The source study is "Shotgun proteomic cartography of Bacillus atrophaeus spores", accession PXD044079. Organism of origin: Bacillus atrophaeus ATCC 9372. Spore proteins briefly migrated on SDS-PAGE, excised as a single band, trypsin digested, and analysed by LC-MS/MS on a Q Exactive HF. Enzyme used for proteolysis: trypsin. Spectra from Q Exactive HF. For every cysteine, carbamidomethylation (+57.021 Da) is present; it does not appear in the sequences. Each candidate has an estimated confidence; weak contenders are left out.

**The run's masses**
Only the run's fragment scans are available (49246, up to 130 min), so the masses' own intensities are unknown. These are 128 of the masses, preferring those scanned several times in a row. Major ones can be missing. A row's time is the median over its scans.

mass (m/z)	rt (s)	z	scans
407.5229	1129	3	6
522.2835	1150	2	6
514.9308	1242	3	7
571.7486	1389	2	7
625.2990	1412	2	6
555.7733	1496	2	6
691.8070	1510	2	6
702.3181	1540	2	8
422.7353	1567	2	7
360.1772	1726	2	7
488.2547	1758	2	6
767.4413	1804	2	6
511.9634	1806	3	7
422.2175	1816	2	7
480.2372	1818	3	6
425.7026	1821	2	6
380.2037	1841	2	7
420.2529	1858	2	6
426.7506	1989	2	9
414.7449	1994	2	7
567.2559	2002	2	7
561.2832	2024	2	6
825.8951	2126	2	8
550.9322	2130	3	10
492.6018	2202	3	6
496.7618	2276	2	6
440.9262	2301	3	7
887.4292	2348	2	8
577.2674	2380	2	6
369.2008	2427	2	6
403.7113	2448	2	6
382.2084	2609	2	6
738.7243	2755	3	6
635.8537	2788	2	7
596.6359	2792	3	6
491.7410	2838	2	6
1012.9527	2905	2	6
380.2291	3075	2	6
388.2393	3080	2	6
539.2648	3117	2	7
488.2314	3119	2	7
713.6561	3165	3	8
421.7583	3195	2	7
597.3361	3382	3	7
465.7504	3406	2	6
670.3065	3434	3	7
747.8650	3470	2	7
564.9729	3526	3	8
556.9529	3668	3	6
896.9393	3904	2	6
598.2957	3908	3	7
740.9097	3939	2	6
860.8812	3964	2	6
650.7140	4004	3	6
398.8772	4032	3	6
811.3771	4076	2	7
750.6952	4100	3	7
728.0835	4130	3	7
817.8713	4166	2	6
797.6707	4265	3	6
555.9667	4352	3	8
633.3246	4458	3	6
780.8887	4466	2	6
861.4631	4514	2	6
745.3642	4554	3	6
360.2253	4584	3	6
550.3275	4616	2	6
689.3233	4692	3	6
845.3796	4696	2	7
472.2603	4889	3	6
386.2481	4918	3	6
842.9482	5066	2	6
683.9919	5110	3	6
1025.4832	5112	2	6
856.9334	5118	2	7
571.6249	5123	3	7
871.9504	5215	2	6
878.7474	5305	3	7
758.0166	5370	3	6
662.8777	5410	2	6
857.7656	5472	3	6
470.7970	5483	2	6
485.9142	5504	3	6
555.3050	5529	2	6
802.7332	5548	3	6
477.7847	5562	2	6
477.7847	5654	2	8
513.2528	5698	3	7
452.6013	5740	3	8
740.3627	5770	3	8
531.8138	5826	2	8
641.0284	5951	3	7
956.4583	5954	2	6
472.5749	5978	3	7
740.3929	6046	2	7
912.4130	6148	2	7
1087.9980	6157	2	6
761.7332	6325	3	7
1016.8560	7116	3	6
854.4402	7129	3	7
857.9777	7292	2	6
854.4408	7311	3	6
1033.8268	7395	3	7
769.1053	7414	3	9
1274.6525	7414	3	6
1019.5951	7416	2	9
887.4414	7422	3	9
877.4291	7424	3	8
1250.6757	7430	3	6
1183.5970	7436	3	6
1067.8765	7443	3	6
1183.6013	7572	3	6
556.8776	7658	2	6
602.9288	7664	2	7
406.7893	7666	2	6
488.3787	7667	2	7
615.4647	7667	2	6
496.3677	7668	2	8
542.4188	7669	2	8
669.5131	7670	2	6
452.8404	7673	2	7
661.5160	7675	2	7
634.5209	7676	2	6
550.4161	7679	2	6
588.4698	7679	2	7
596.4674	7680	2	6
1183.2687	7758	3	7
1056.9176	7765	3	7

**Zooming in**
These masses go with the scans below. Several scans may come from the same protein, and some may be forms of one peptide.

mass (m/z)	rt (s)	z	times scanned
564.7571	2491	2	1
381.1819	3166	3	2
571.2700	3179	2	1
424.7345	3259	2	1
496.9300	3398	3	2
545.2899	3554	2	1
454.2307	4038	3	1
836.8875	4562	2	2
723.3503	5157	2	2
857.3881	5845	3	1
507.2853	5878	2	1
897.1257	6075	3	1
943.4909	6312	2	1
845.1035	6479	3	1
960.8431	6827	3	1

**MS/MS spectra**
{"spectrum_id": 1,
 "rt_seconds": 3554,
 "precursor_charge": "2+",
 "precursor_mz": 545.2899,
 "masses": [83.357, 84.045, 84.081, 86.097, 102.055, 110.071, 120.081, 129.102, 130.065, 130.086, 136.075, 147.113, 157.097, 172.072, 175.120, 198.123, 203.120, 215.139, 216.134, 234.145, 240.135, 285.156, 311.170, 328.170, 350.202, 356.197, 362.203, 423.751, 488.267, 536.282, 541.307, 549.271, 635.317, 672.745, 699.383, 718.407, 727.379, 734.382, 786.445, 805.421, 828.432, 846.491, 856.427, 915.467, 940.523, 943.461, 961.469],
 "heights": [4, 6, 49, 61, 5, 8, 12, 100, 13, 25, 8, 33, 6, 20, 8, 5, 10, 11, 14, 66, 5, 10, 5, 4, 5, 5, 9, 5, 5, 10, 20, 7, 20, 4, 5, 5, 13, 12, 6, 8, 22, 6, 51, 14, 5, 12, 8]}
Proposed peptide: GNLAVAMATGGK
Match confidence: almost certain
Annotation: 84.081 = immonium K-17, 86.097 = immonium L/I, 129.102 = y1-18, 130.086 = y1-17, 147.113 = y1, 172.072 = b2, 285.156 = b3, 356.197 = b4, 362.203 = y4, 536.282 = precursor-18^2+, 635.317 = y7, 734.382 = y8, 805.421 = y9, 915.467 = a11, 943.461 = b11

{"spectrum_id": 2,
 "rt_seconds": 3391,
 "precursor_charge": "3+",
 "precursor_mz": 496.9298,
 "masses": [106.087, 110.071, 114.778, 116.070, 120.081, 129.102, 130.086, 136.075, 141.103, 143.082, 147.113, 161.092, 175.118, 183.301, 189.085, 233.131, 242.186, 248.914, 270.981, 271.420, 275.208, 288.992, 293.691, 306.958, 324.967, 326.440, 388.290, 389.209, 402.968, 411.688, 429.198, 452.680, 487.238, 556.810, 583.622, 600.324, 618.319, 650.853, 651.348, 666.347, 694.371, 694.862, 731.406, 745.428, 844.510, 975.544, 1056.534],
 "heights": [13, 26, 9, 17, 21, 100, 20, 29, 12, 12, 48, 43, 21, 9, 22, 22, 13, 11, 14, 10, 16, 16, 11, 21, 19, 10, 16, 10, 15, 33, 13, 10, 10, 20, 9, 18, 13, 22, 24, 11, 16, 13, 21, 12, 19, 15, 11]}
Proposed peptide: TSTSHMVDEILKK
Match confidence: almost certain
Annotation: 110.071 = immonium H, 129.102 = y1-18, 130.086 = y1-17, 147.113 = y1, 161.092 = a2, 189.085 = b2, 275.208 = y2, 388.290 = y3, 556.810 = y9^2+, 600.324 = y10^2+, 650.853 = y11^2+, 694.371 = y12^2+, 844.510 = y7, 975.544 = y8

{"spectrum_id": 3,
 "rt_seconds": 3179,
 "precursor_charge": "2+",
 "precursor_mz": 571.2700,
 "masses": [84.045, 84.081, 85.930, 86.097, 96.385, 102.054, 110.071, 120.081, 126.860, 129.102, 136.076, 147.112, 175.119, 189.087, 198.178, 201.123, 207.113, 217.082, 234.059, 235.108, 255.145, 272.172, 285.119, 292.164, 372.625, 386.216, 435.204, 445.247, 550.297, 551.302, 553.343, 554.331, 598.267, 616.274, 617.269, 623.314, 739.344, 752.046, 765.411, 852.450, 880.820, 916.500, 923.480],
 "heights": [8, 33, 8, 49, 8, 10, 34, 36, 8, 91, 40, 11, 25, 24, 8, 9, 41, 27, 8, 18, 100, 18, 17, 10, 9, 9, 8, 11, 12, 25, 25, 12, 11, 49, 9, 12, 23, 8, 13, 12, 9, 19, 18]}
Proposed peptide: SFYKPSFHE
Match confidence: highly likely
Annotation: 84.045 = immonium E-18, 84.081 = immonium K-17, 102.054 = immonium E, 110.071 = immonium H, 120.081 = immonium F, 136.076 = immonium Y, 207.113 = a2, 235.108 = b2, 285.119 = y2, 598.267 = y5-18, 616.274 = y5, 623.314 = b5

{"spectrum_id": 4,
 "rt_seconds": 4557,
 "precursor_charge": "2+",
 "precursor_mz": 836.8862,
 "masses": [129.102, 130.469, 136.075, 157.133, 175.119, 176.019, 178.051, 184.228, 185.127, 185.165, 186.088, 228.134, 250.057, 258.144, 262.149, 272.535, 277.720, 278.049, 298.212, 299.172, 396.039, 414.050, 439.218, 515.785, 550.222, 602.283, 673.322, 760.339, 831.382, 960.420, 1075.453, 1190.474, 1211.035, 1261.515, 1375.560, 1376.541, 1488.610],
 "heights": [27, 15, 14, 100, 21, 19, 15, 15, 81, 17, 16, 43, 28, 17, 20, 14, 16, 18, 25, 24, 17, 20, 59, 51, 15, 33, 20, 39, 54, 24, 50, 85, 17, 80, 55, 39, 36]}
Proposed peptide: AILNADDEASAYYEK
Match confidence: almost certain
Annotation: 129.102 = y1-18, 136.075 = immonium Y, 157.133 = a2, 185.127 = b2, 186.088 = int(NA), 228.134 = int(LN), 258.144 = y2-18, 298.212 = b3, 299.172 = int(LNA), 439.218 = y3, 602.283 = y4, 673.322 = y5, 760.339 = y6, 831.382 = y7, 960.420 = y8, 1075.453 = y9, 1190.474 = y10, 1261.515 = y11, 1375.560 = y12

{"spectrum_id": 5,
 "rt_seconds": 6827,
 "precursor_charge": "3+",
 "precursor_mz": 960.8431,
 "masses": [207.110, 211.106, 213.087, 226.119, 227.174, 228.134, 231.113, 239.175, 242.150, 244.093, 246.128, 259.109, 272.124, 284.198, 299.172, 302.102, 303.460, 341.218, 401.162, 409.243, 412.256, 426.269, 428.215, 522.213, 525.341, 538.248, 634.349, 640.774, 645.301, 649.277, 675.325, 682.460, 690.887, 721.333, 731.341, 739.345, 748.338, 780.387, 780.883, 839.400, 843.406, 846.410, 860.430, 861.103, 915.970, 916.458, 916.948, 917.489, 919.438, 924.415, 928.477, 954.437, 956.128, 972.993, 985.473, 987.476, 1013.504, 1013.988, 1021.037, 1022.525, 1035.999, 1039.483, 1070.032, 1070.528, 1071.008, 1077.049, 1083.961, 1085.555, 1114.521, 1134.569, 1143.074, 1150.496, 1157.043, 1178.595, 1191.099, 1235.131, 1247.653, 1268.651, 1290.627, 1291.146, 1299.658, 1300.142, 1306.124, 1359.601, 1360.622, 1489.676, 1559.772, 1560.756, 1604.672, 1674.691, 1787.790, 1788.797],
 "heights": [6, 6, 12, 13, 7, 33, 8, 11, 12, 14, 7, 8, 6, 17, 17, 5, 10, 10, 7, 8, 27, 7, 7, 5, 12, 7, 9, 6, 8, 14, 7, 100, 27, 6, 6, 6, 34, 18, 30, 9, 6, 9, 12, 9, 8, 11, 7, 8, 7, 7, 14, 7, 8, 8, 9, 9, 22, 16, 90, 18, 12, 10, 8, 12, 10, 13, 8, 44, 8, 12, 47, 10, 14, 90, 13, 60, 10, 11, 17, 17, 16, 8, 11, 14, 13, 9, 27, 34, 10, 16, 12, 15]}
Proposed peptide: IAVQLADEPIFTSDNPRSEDPLAILR
Match confidence: highly likely
Annotation: 284.198 = b3, 299.172 = int(AVQ), 341.218 = int(VQL), 412.256 = b4, 428.215 = int(QLAD), 525.341 = b5, 682.460 = y6, 690.887 = y12^2+, 915.970 = y16^2+, 1021.037 = y18^2+, 1077.049 = y19-17^2+, 1085.555 = y19^2+, 1134.569 = y20-17^2+, 1143.074 = y20^2+, 1178.595 = y21^2+, 1235.131 = y22^2+

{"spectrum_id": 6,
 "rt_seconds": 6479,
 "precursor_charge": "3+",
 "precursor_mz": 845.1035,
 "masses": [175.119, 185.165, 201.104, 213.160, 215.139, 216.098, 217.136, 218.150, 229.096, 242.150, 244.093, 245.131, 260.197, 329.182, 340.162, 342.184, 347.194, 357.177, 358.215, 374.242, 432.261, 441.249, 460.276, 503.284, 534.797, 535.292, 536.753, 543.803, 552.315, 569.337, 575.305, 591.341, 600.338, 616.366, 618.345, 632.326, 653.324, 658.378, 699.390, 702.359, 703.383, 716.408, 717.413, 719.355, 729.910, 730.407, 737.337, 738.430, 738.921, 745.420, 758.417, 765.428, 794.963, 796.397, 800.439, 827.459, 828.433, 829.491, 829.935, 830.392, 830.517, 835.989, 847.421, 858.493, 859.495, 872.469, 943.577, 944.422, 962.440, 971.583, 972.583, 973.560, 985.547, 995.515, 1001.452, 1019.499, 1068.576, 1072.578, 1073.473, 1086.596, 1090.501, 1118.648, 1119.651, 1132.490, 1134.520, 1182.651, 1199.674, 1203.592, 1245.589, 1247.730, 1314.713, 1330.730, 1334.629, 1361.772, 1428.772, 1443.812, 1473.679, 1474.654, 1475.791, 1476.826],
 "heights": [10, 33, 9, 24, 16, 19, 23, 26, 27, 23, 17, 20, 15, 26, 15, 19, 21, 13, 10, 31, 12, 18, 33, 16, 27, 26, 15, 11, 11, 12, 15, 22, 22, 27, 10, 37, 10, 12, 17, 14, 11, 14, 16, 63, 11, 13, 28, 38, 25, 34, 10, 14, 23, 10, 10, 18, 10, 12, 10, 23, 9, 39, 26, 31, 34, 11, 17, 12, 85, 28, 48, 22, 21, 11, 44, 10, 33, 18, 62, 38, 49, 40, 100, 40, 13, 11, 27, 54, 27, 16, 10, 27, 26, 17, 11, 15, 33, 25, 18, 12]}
Proposed peptide: GIASNGKPFLTLMLQDQSGDIEAK
Match confidence: almost certain
Annotation: 218.150 = y2, 242.150 = b3, 329.182 = b4, 347.194 = y3, 357.177 = int(LQD), 358.215 = int(PFL), 460.276 = y4, 534.797 = b11-18^2+, 535.292 = b11-17^2+, 536.753 = y10-18^2+, 543.803 = b11^2+, 575.305 = y5, 591.341 = b12-18^2+, 600.338 = b12^2+, 632.326 = y6, 703.383 = int(PFLTLM), 719.355 = y7, 830.392 = y8-17, 847.421 = y8, 872.469 = b9, 944.422 = y9-18, 962.440 = y9, 985.547 = b10, 1068.576 = b11-18, 1073.473 = y10-17, 1086.596 = b11, 1090.501 = y10, 1182.651 = b12-17, 1199.674 = b12, 1203.592 = y11, 1330.730 = b13, 1334.629 = y12, 1443.812 = b14
Likely co-fragmented peptide: VLNNKFLIELENLK/2 at m/z 843.99, with 213.160 = b2, 260.197 = y2, 374.242 = y3, 441.249 = b4, 503.284 = y4, 616.366 = y5, 716.408 = b6, 829.491 = b7, 858.493 = y7, 971.583 = y8, 1118.648 = y9

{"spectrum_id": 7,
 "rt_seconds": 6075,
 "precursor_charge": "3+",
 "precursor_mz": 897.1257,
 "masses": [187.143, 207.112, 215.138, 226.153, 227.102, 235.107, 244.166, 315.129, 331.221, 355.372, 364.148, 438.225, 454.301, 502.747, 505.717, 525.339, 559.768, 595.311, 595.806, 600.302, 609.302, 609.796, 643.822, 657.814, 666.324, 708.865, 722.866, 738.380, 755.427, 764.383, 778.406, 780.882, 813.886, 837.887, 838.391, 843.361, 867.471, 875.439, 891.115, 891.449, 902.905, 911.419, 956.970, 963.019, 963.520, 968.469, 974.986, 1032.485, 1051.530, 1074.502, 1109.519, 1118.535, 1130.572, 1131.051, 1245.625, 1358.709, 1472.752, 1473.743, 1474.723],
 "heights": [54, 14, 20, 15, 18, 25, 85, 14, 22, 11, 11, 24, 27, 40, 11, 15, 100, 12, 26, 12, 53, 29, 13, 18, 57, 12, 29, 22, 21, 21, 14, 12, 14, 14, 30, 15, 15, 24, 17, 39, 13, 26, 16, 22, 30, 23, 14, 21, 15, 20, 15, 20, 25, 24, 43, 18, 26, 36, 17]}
Proposed peptide: NIRPAGEHENVNIDDFLETAPIPK
Match confidence: almost certain
Annotation: 226.153 = y2-18, 244.166 = y2, 438.225 = b8^2+, 454.301 = y4, 502.747 = b9^2+, 525.339 = y5, 559.768 = b10^2+, 600.302 = b11-18^2+, 609.302 = b11^2+, 657.814 = b12-17^2+, 666.324 = b12^2+, 722.866 = b13^2+, 738.380 = b7, 755.427 = y7, 837.887 = b15^2+, 875.439 = b8, 891.115 = precursor-18^3+, 891.449 = precursor-17^3+, 902.905 = b16-17^2+, 911.419 = b16^2+, 1032.485 = b18^2+, 1074.502 = b19-17^2+, 1109.519 = b20-18^2+, 1118.535 = b10, 1245.625 = y11, 1358.709 = y12, 1472.752 = y13, 1473.743 = y13 isotope

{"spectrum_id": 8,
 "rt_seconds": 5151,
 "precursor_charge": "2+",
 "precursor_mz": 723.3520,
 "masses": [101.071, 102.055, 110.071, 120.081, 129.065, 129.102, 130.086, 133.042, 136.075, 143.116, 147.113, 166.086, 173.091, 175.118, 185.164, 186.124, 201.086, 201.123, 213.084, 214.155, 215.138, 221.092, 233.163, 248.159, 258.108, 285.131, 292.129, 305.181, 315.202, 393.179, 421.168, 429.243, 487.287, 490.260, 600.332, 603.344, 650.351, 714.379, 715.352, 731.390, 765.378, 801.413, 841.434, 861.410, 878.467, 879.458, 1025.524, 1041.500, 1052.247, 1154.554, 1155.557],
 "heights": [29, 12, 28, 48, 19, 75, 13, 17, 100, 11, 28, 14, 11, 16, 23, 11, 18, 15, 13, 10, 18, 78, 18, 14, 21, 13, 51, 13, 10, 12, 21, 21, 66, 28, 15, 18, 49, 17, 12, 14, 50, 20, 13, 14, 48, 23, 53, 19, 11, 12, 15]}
Proposed peptide: YGAEFIDYPAATK
Match confidence: almost certain
Annotation: 101.071 = int(GA-28), 102.055 = immonium E, 120.081 = immonium F, 129.065 = int(GA), 129.102 = y1-18, 130.086 = y1-17, 136.075 = immonium Y, 147.113 = y1, 173.091 = int(AT), 201.086 = int(AE), 221.092 = b2, 248.159 = y2, 258.108 = int(GAE), 292.129 = b3, 393.179 = a4, 421.168 = b4, 487.287 = y5, 650.351 = y6, 765.378 = y7, 878.467 = y8, 1025.524 = y9, 1154.554 = y10, 1155.557 = y10 isotope

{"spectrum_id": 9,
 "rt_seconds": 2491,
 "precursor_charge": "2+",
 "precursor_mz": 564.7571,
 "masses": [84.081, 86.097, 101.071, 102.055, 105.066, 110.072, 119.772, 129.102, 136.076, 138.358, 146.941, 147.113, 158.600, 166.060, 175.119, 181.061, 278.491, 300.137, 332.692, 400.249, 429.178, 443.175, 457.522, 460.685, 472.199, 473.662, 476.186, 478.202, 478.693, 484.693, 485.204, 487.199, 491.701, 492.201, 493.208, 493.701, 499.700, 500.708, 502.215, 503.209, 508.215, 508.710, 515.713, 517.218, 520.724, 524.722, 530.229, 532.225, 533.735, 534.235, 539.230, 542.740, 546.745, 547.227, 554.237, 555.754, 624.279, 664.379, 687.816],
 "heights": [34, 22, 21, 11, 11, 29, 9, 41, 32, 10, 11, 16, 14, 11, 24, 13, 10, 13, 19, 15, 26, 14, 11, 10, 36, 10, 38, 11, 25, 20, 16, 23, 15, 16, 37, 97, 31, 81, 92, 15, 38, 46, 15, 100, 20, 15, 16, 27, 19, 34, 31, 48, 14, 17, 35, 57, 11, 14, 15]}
Proposed peptide: not identified

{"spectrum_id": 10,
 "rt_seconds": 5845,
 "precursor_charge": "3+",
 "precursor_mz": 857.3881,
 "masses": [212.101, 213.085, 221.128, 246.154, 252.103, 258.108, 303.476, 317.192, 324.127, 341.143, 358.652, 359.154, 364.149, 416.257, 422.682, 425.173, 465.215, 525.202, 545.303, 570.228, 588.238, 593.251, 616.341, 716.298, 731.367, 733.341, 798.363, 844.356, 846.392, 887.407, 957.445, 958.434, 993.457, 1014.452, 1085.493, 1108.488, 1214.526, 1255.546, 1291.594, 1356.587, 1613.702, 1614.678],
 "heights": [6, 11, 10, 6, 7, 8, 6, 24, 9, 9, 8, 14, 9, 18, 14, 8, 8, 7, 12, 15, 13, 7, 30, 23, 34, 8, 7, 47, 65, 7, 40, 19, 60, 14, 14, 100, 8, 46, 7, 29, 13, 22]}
Proposed peptide: GHETYQQIGAETFDFDDAEVAAR
Match confidence: almost certain
Annotation: 246.154 = y2, 258.108 = int(GAE), 317.192 = y3, 324.127 = b3, 358.652 = b6^2+, 359.154 = int(GAET), 364.149 = int(TFD), 416.257 = y4, 422.682 = b7^2+, 425.173 = b4, 545.303 = y5, 570.228 = b5-18, 588.238 = b5, 616.341 = y6, 716.298 = b6, 731.367 = y7, 798.363 = y15-18^2+, 844.356 = b7, 846.392 = y8, 957.445 = b8, 993.457 = y9, 1014.452 = b9, 1085.493 = b10, 1108.488 = y10, 1214.526 = b11, 1255.546 = y11, 1356.587 = y12, 1613.702 = y15

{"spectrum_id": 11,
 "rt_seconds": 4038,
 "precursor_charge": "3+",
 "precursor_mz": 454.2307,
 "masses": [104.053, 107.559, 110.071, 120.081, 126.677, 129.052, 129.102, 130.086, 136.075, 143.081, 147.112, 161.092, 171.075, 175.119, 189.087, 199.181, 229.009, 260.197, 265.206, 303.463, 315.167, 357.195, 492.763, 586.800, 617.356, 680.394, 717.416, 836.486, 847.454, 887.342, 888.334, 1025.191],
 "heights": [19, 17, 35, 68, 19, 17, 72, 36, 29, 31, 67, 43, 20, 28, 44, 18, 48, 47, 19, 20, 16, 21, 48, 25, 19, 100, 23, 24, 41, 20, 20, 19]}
Compared with scan 2, the neutral mass is about 128.10 Da lighter. Recurring here: that scan's b2 and y1. Shifted by that mass, divided by the ion's charge: that scan's y3 to 260.197 (y2 here), y8 to 847.454 (y7 here), y9^2+ to 492.763 (y8^2+ here), y11^2+ to 586.800 (y10^2+ here).
Proposed peptide: TSTSHMVDEILK
Match confidence: almost certain
Annotation: 104.053 = immonium M, 110.071 = immonium H, 129.102 = y1-18, 130.086 = y1-17, 147.112 = y1, 161.092 = a2, 171.075 = b2-18, 189.087 = b2, 260.197 = y2, 492.763 = y8^2+, 586.800 = y10^2+, 617.356 = y5, 847.454 = y7

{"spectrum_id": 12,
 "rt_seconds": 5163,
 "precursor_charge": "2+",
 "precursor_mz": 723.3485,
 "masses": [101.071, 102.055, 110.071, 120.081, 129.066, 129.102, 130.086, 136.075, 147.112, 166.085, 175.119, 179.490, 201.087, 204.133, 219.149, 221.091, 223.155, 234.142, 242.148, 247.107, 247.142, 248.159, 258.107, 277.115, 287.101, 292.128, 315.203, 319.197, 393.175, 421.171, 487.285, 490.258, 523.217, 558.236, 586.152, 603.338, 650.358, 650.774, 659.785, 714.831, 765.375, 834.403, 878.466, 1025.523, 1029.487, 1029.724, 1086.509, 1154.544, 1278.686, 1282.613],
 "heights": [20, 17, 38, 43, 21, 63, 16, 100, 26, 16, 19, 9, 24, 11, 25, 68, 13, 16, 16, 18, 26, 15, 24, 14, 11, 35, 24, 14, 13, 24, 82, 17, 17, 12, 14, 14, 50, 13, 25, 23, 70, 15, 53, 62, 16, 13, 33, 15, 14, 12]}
Same precursor as scan 8 and at about the same time. The peaks in common include that scan's b4, y1, y2, y5, y6, y7, y8 and y9.
Proposed peptide: YGAEFIDYPAATK
Match confidence: almost certain
Annotation: 101.071 = int(GA-28), 102.055 = immonium E, 120.081 = immonium F, 129.066 = int(GA), 129.102 = y1-18, 130.086 = y1-17, 136.075 = immonium Y, 147.112 = y1, 201.087 = int(AE), 221.091 = b2, 248.159 = y2, 258.107 = int(GAE), 277.115 = int(EF), 292.128 = b3, 319.197 = y3, 393.175 = a4, 421.171 = b4, 487.285 = y5, 650.358 = y6, 714.831 = precursor-17^2+, 765.375 = y7, 878.466 = y8, 1025.523 = y9, 1282.613 = y12

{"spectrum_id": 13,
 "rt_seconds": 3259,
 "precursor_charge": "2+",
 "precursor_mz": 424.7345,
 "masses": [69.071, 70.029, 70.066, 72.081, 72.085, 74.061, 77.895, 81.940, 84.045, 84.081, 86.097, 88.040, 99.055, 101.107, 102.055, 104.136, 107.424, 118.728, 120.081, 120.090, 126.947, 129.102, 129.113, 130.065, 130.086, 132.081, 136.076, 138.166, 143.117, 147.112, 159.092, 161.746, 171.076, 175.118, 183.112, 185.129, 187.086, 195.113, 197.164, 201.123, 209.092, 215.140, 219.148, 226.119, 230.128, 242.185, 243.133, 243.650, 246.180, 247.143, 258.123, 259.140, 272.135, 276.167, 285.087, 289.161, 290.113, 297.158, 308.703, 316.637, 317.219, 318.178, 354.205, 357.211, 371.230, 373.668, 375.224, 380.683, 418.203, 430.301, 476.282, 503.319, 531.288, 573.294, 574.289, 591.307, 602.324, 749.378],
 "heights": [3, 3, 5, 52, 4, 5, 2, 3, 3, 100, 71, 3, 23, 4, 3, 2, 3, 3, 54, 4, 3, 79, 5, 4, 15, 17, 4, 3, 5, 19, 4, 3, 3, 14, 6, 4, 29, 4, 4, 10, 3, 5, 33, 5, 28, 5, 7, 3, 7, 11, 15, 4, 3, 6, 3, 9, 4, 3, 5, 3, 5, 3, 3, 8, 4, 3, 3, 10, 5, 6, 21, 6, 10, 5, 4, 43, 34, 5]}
Proposed peptide: VFALENR
Match confidence: almost certain
Annotation: 72.081 = immonium V, 84.045 = immonium E-18, 86.097 = immonium L/I, 102.055 = immonium E, 120.081 = immonium F, 129.113 = immonium R, 175.118 = y1, 219.148 = a2, 247.143 = b2, 272.135 = y2-17, 289.161 = y2, 318.178 = b3, 418.203 = y3, 531.288 = y4, 602.324 = y5

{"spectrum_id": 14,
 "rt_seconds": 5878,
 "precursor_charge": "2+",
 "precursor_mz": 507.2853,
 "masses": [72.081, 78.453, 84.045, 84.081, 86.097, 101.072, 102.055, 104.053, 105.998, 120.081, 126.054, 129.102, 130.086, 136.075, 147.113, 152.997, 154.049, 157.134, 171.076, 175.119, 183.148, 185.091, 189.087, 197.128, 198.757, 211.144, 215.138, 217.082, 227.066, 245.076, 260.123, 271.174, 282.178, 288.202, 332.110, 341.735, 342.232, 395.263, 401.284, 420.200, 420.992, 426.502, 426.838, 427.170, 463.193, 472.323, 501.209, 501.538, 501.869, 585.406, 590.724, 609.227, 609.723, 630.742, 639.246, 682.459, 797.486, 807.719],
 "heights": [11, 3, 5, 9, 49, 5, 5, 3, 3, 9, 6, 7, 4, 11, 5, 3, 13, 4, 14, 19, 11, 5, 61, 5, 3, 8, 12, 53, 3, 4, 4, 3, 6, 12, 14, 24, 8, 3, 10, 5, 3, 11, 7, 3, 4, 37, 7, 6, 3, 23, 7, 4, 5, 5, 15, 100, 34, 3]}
Proposed peptide: SEDPLAILR
Match confidence: almost certain
Annotation: 84.045 = immonium E-18, 86.097 = immonium L/I, 102.055 = immonium E, 175.119 = y1, 183.148 = int(PL-28), 189.087 = a2, 211.144 = int(PL), 217.082 = b2, 227.066 = int(ED-18), 245.076 = int(ED), 271.174 = y2-17, 282.178 = int(PLA), 288.202 = y2, 332.110 = b3, 341.735 = y6^2+, 395.263 = int(PLAI), 401.284 = y3, 472.323 = y4, 585.406 = y5, 682.459 = y6, 797.486 = y7

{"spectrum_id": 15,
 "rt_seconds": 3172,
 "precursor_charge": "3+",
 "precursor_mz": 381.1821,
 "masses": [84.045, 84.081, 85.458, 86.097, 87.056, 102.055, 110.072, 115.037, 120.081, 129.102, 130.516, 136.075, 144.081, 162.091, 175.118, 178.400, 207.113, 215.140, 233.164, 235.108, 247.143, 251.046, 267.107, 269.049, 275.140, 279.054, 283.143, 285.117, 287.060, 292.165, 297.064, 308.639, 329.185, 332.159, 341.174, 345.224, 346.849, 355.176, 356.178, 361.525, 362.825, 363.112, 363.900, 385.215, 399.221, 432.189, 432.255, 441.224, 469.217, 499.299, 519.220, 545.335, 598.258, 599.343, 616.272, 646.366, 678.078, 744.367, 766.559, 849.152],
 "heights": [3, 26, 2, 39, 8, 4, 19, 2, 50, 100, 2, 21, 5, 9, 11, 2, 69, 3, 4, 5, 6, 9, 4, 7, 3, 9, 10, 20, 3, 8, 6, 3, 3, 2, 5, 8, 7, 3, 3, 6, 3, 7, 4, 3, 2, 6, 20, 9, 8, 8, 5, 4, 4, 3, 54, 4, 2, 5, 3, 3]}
Same neutral mass as scan 3, in a different charge state and at about the same time. Recurring here: scan 3's b2, y2 and y5.
Proposed peptide: SFYKPSFHE
Match confidence: almost certain
Annotation: 84.045 = immonium E-18, 84.081 = immonium K-17, 102.055 = immonium E, 110.072 = immonium H, 120.081 = immonium F, 136.075 = immonium Y, 207.113 = a2, 235.108 = b2, 267.107 = y2-18, 285.117 = y2, 308.639 = y5^2+, 332.159 = int(PSF), 432.189 = y3, 469.217 = int(PSFH), 519.220 = y4, 598.258 = y5-18, 616.272 = y5, 744.367 = y6

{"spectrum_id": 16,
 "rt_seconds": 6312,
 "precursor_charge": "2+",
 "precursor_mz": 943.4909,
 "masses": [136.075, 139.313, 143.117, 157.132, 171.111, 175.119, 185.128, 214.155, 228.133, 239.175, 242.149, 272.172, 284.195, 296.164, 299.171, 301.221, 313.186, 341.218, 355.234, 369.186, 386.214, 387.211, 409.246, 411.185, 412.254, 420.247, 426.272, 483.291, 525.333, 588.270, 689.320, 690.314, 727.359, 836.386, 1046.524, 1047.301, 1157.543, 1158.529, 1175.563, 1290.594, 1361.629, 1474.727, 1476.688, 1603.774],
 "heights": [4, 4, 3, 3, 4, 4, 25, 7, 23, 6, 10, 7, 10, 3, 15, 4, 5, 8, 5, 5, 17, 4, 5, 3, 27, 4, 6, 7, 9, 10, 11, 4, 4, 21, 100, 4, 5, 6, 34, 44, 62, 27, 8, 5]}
Compared with scan 5, the neutral mass is about 994.54 Da lighter. Shared peaks include scan 5's b3, b4 and b5.
Proposed peptide: IAVQLADEPIFTSDNPR
Match confidence: almost certain
Annotation: 143.117 = int(AV-28), 157.132 = a2, 171.111 = int(AV), 175.119 = y1, 185.128 = b2, 214.155 = int(QL-28), 228.133 = int(VQ), 242.149 = int(QL), 272.172 = y2, 284.195 = b3, 299.171 = int(AVQ), 313.186 = int(QLA), 341.218 = int(VQL), 369.186 = y3-17, 386.214 = y3, 412.254 = b4, 525.333 = b5, 588.270 = y5, 689.320 = y6, 836.386 = y7, 1046.524 = y9, 1175.563 = y10, 1290.594 = y11, 1361.629 = y12

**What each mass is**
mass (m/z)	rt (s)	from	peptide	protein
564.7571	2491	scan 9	unassigned	-
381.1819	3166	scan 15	SFYKPSFHE	yhaM
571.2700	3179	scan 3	SFYKPSFHE	yhaM
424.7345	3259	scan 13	VFALENR	yhaM
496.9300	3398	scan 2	TSTSHMVDEILKK	murE
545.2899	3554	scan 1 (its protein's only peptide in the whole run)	GNLAVAMATGGK	YshE (A0ABM5LZU0) (rests on one peptide)
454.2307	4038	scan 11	TSTSHMVDEILK	murE
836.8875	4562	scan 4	AILNADDEASAYYEK	murE
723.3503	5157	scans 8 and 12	YGAEFIDYPAATK	yhaM
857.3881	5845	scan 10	GHETYQQIGAETFDFDDAEVAAR	murE
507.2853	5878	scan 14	SEDPLAILR	murE
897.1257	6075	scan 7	NIRPAGEHENVNIDDFLETAPIPK	yhaM
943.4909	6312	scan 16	IAVQLADEPIFTSDNPR	murE
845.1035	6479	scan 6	GIASNGKPFLTLMLQDQSGDIEAK	yhaM
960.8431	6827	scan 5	IAVQLADEPIFTSDNPRSEDPLAILR	murE

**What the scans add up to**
- Scans 2, 4, 5, 10, 11, 14 and 16: 7 peptides of UDP-N-acetylmuramoyl-L-alanyl-D-glutamate--2,6-diaminopimelate ligase (murE, A0ABN3Z842). These scans cover residues 114-126, 237-251, 395-420 and 460-482 of its 490 residues.
- Scans 3, 6, 7, 8, 12, 13 and 15: 5 peptides of 3'-5' exoribonuclease YhaM (yhaM, A0ABM5LUH6). These scans cover residues 26-49, 86-109, 139-151 and 299-314 of its 314 residues.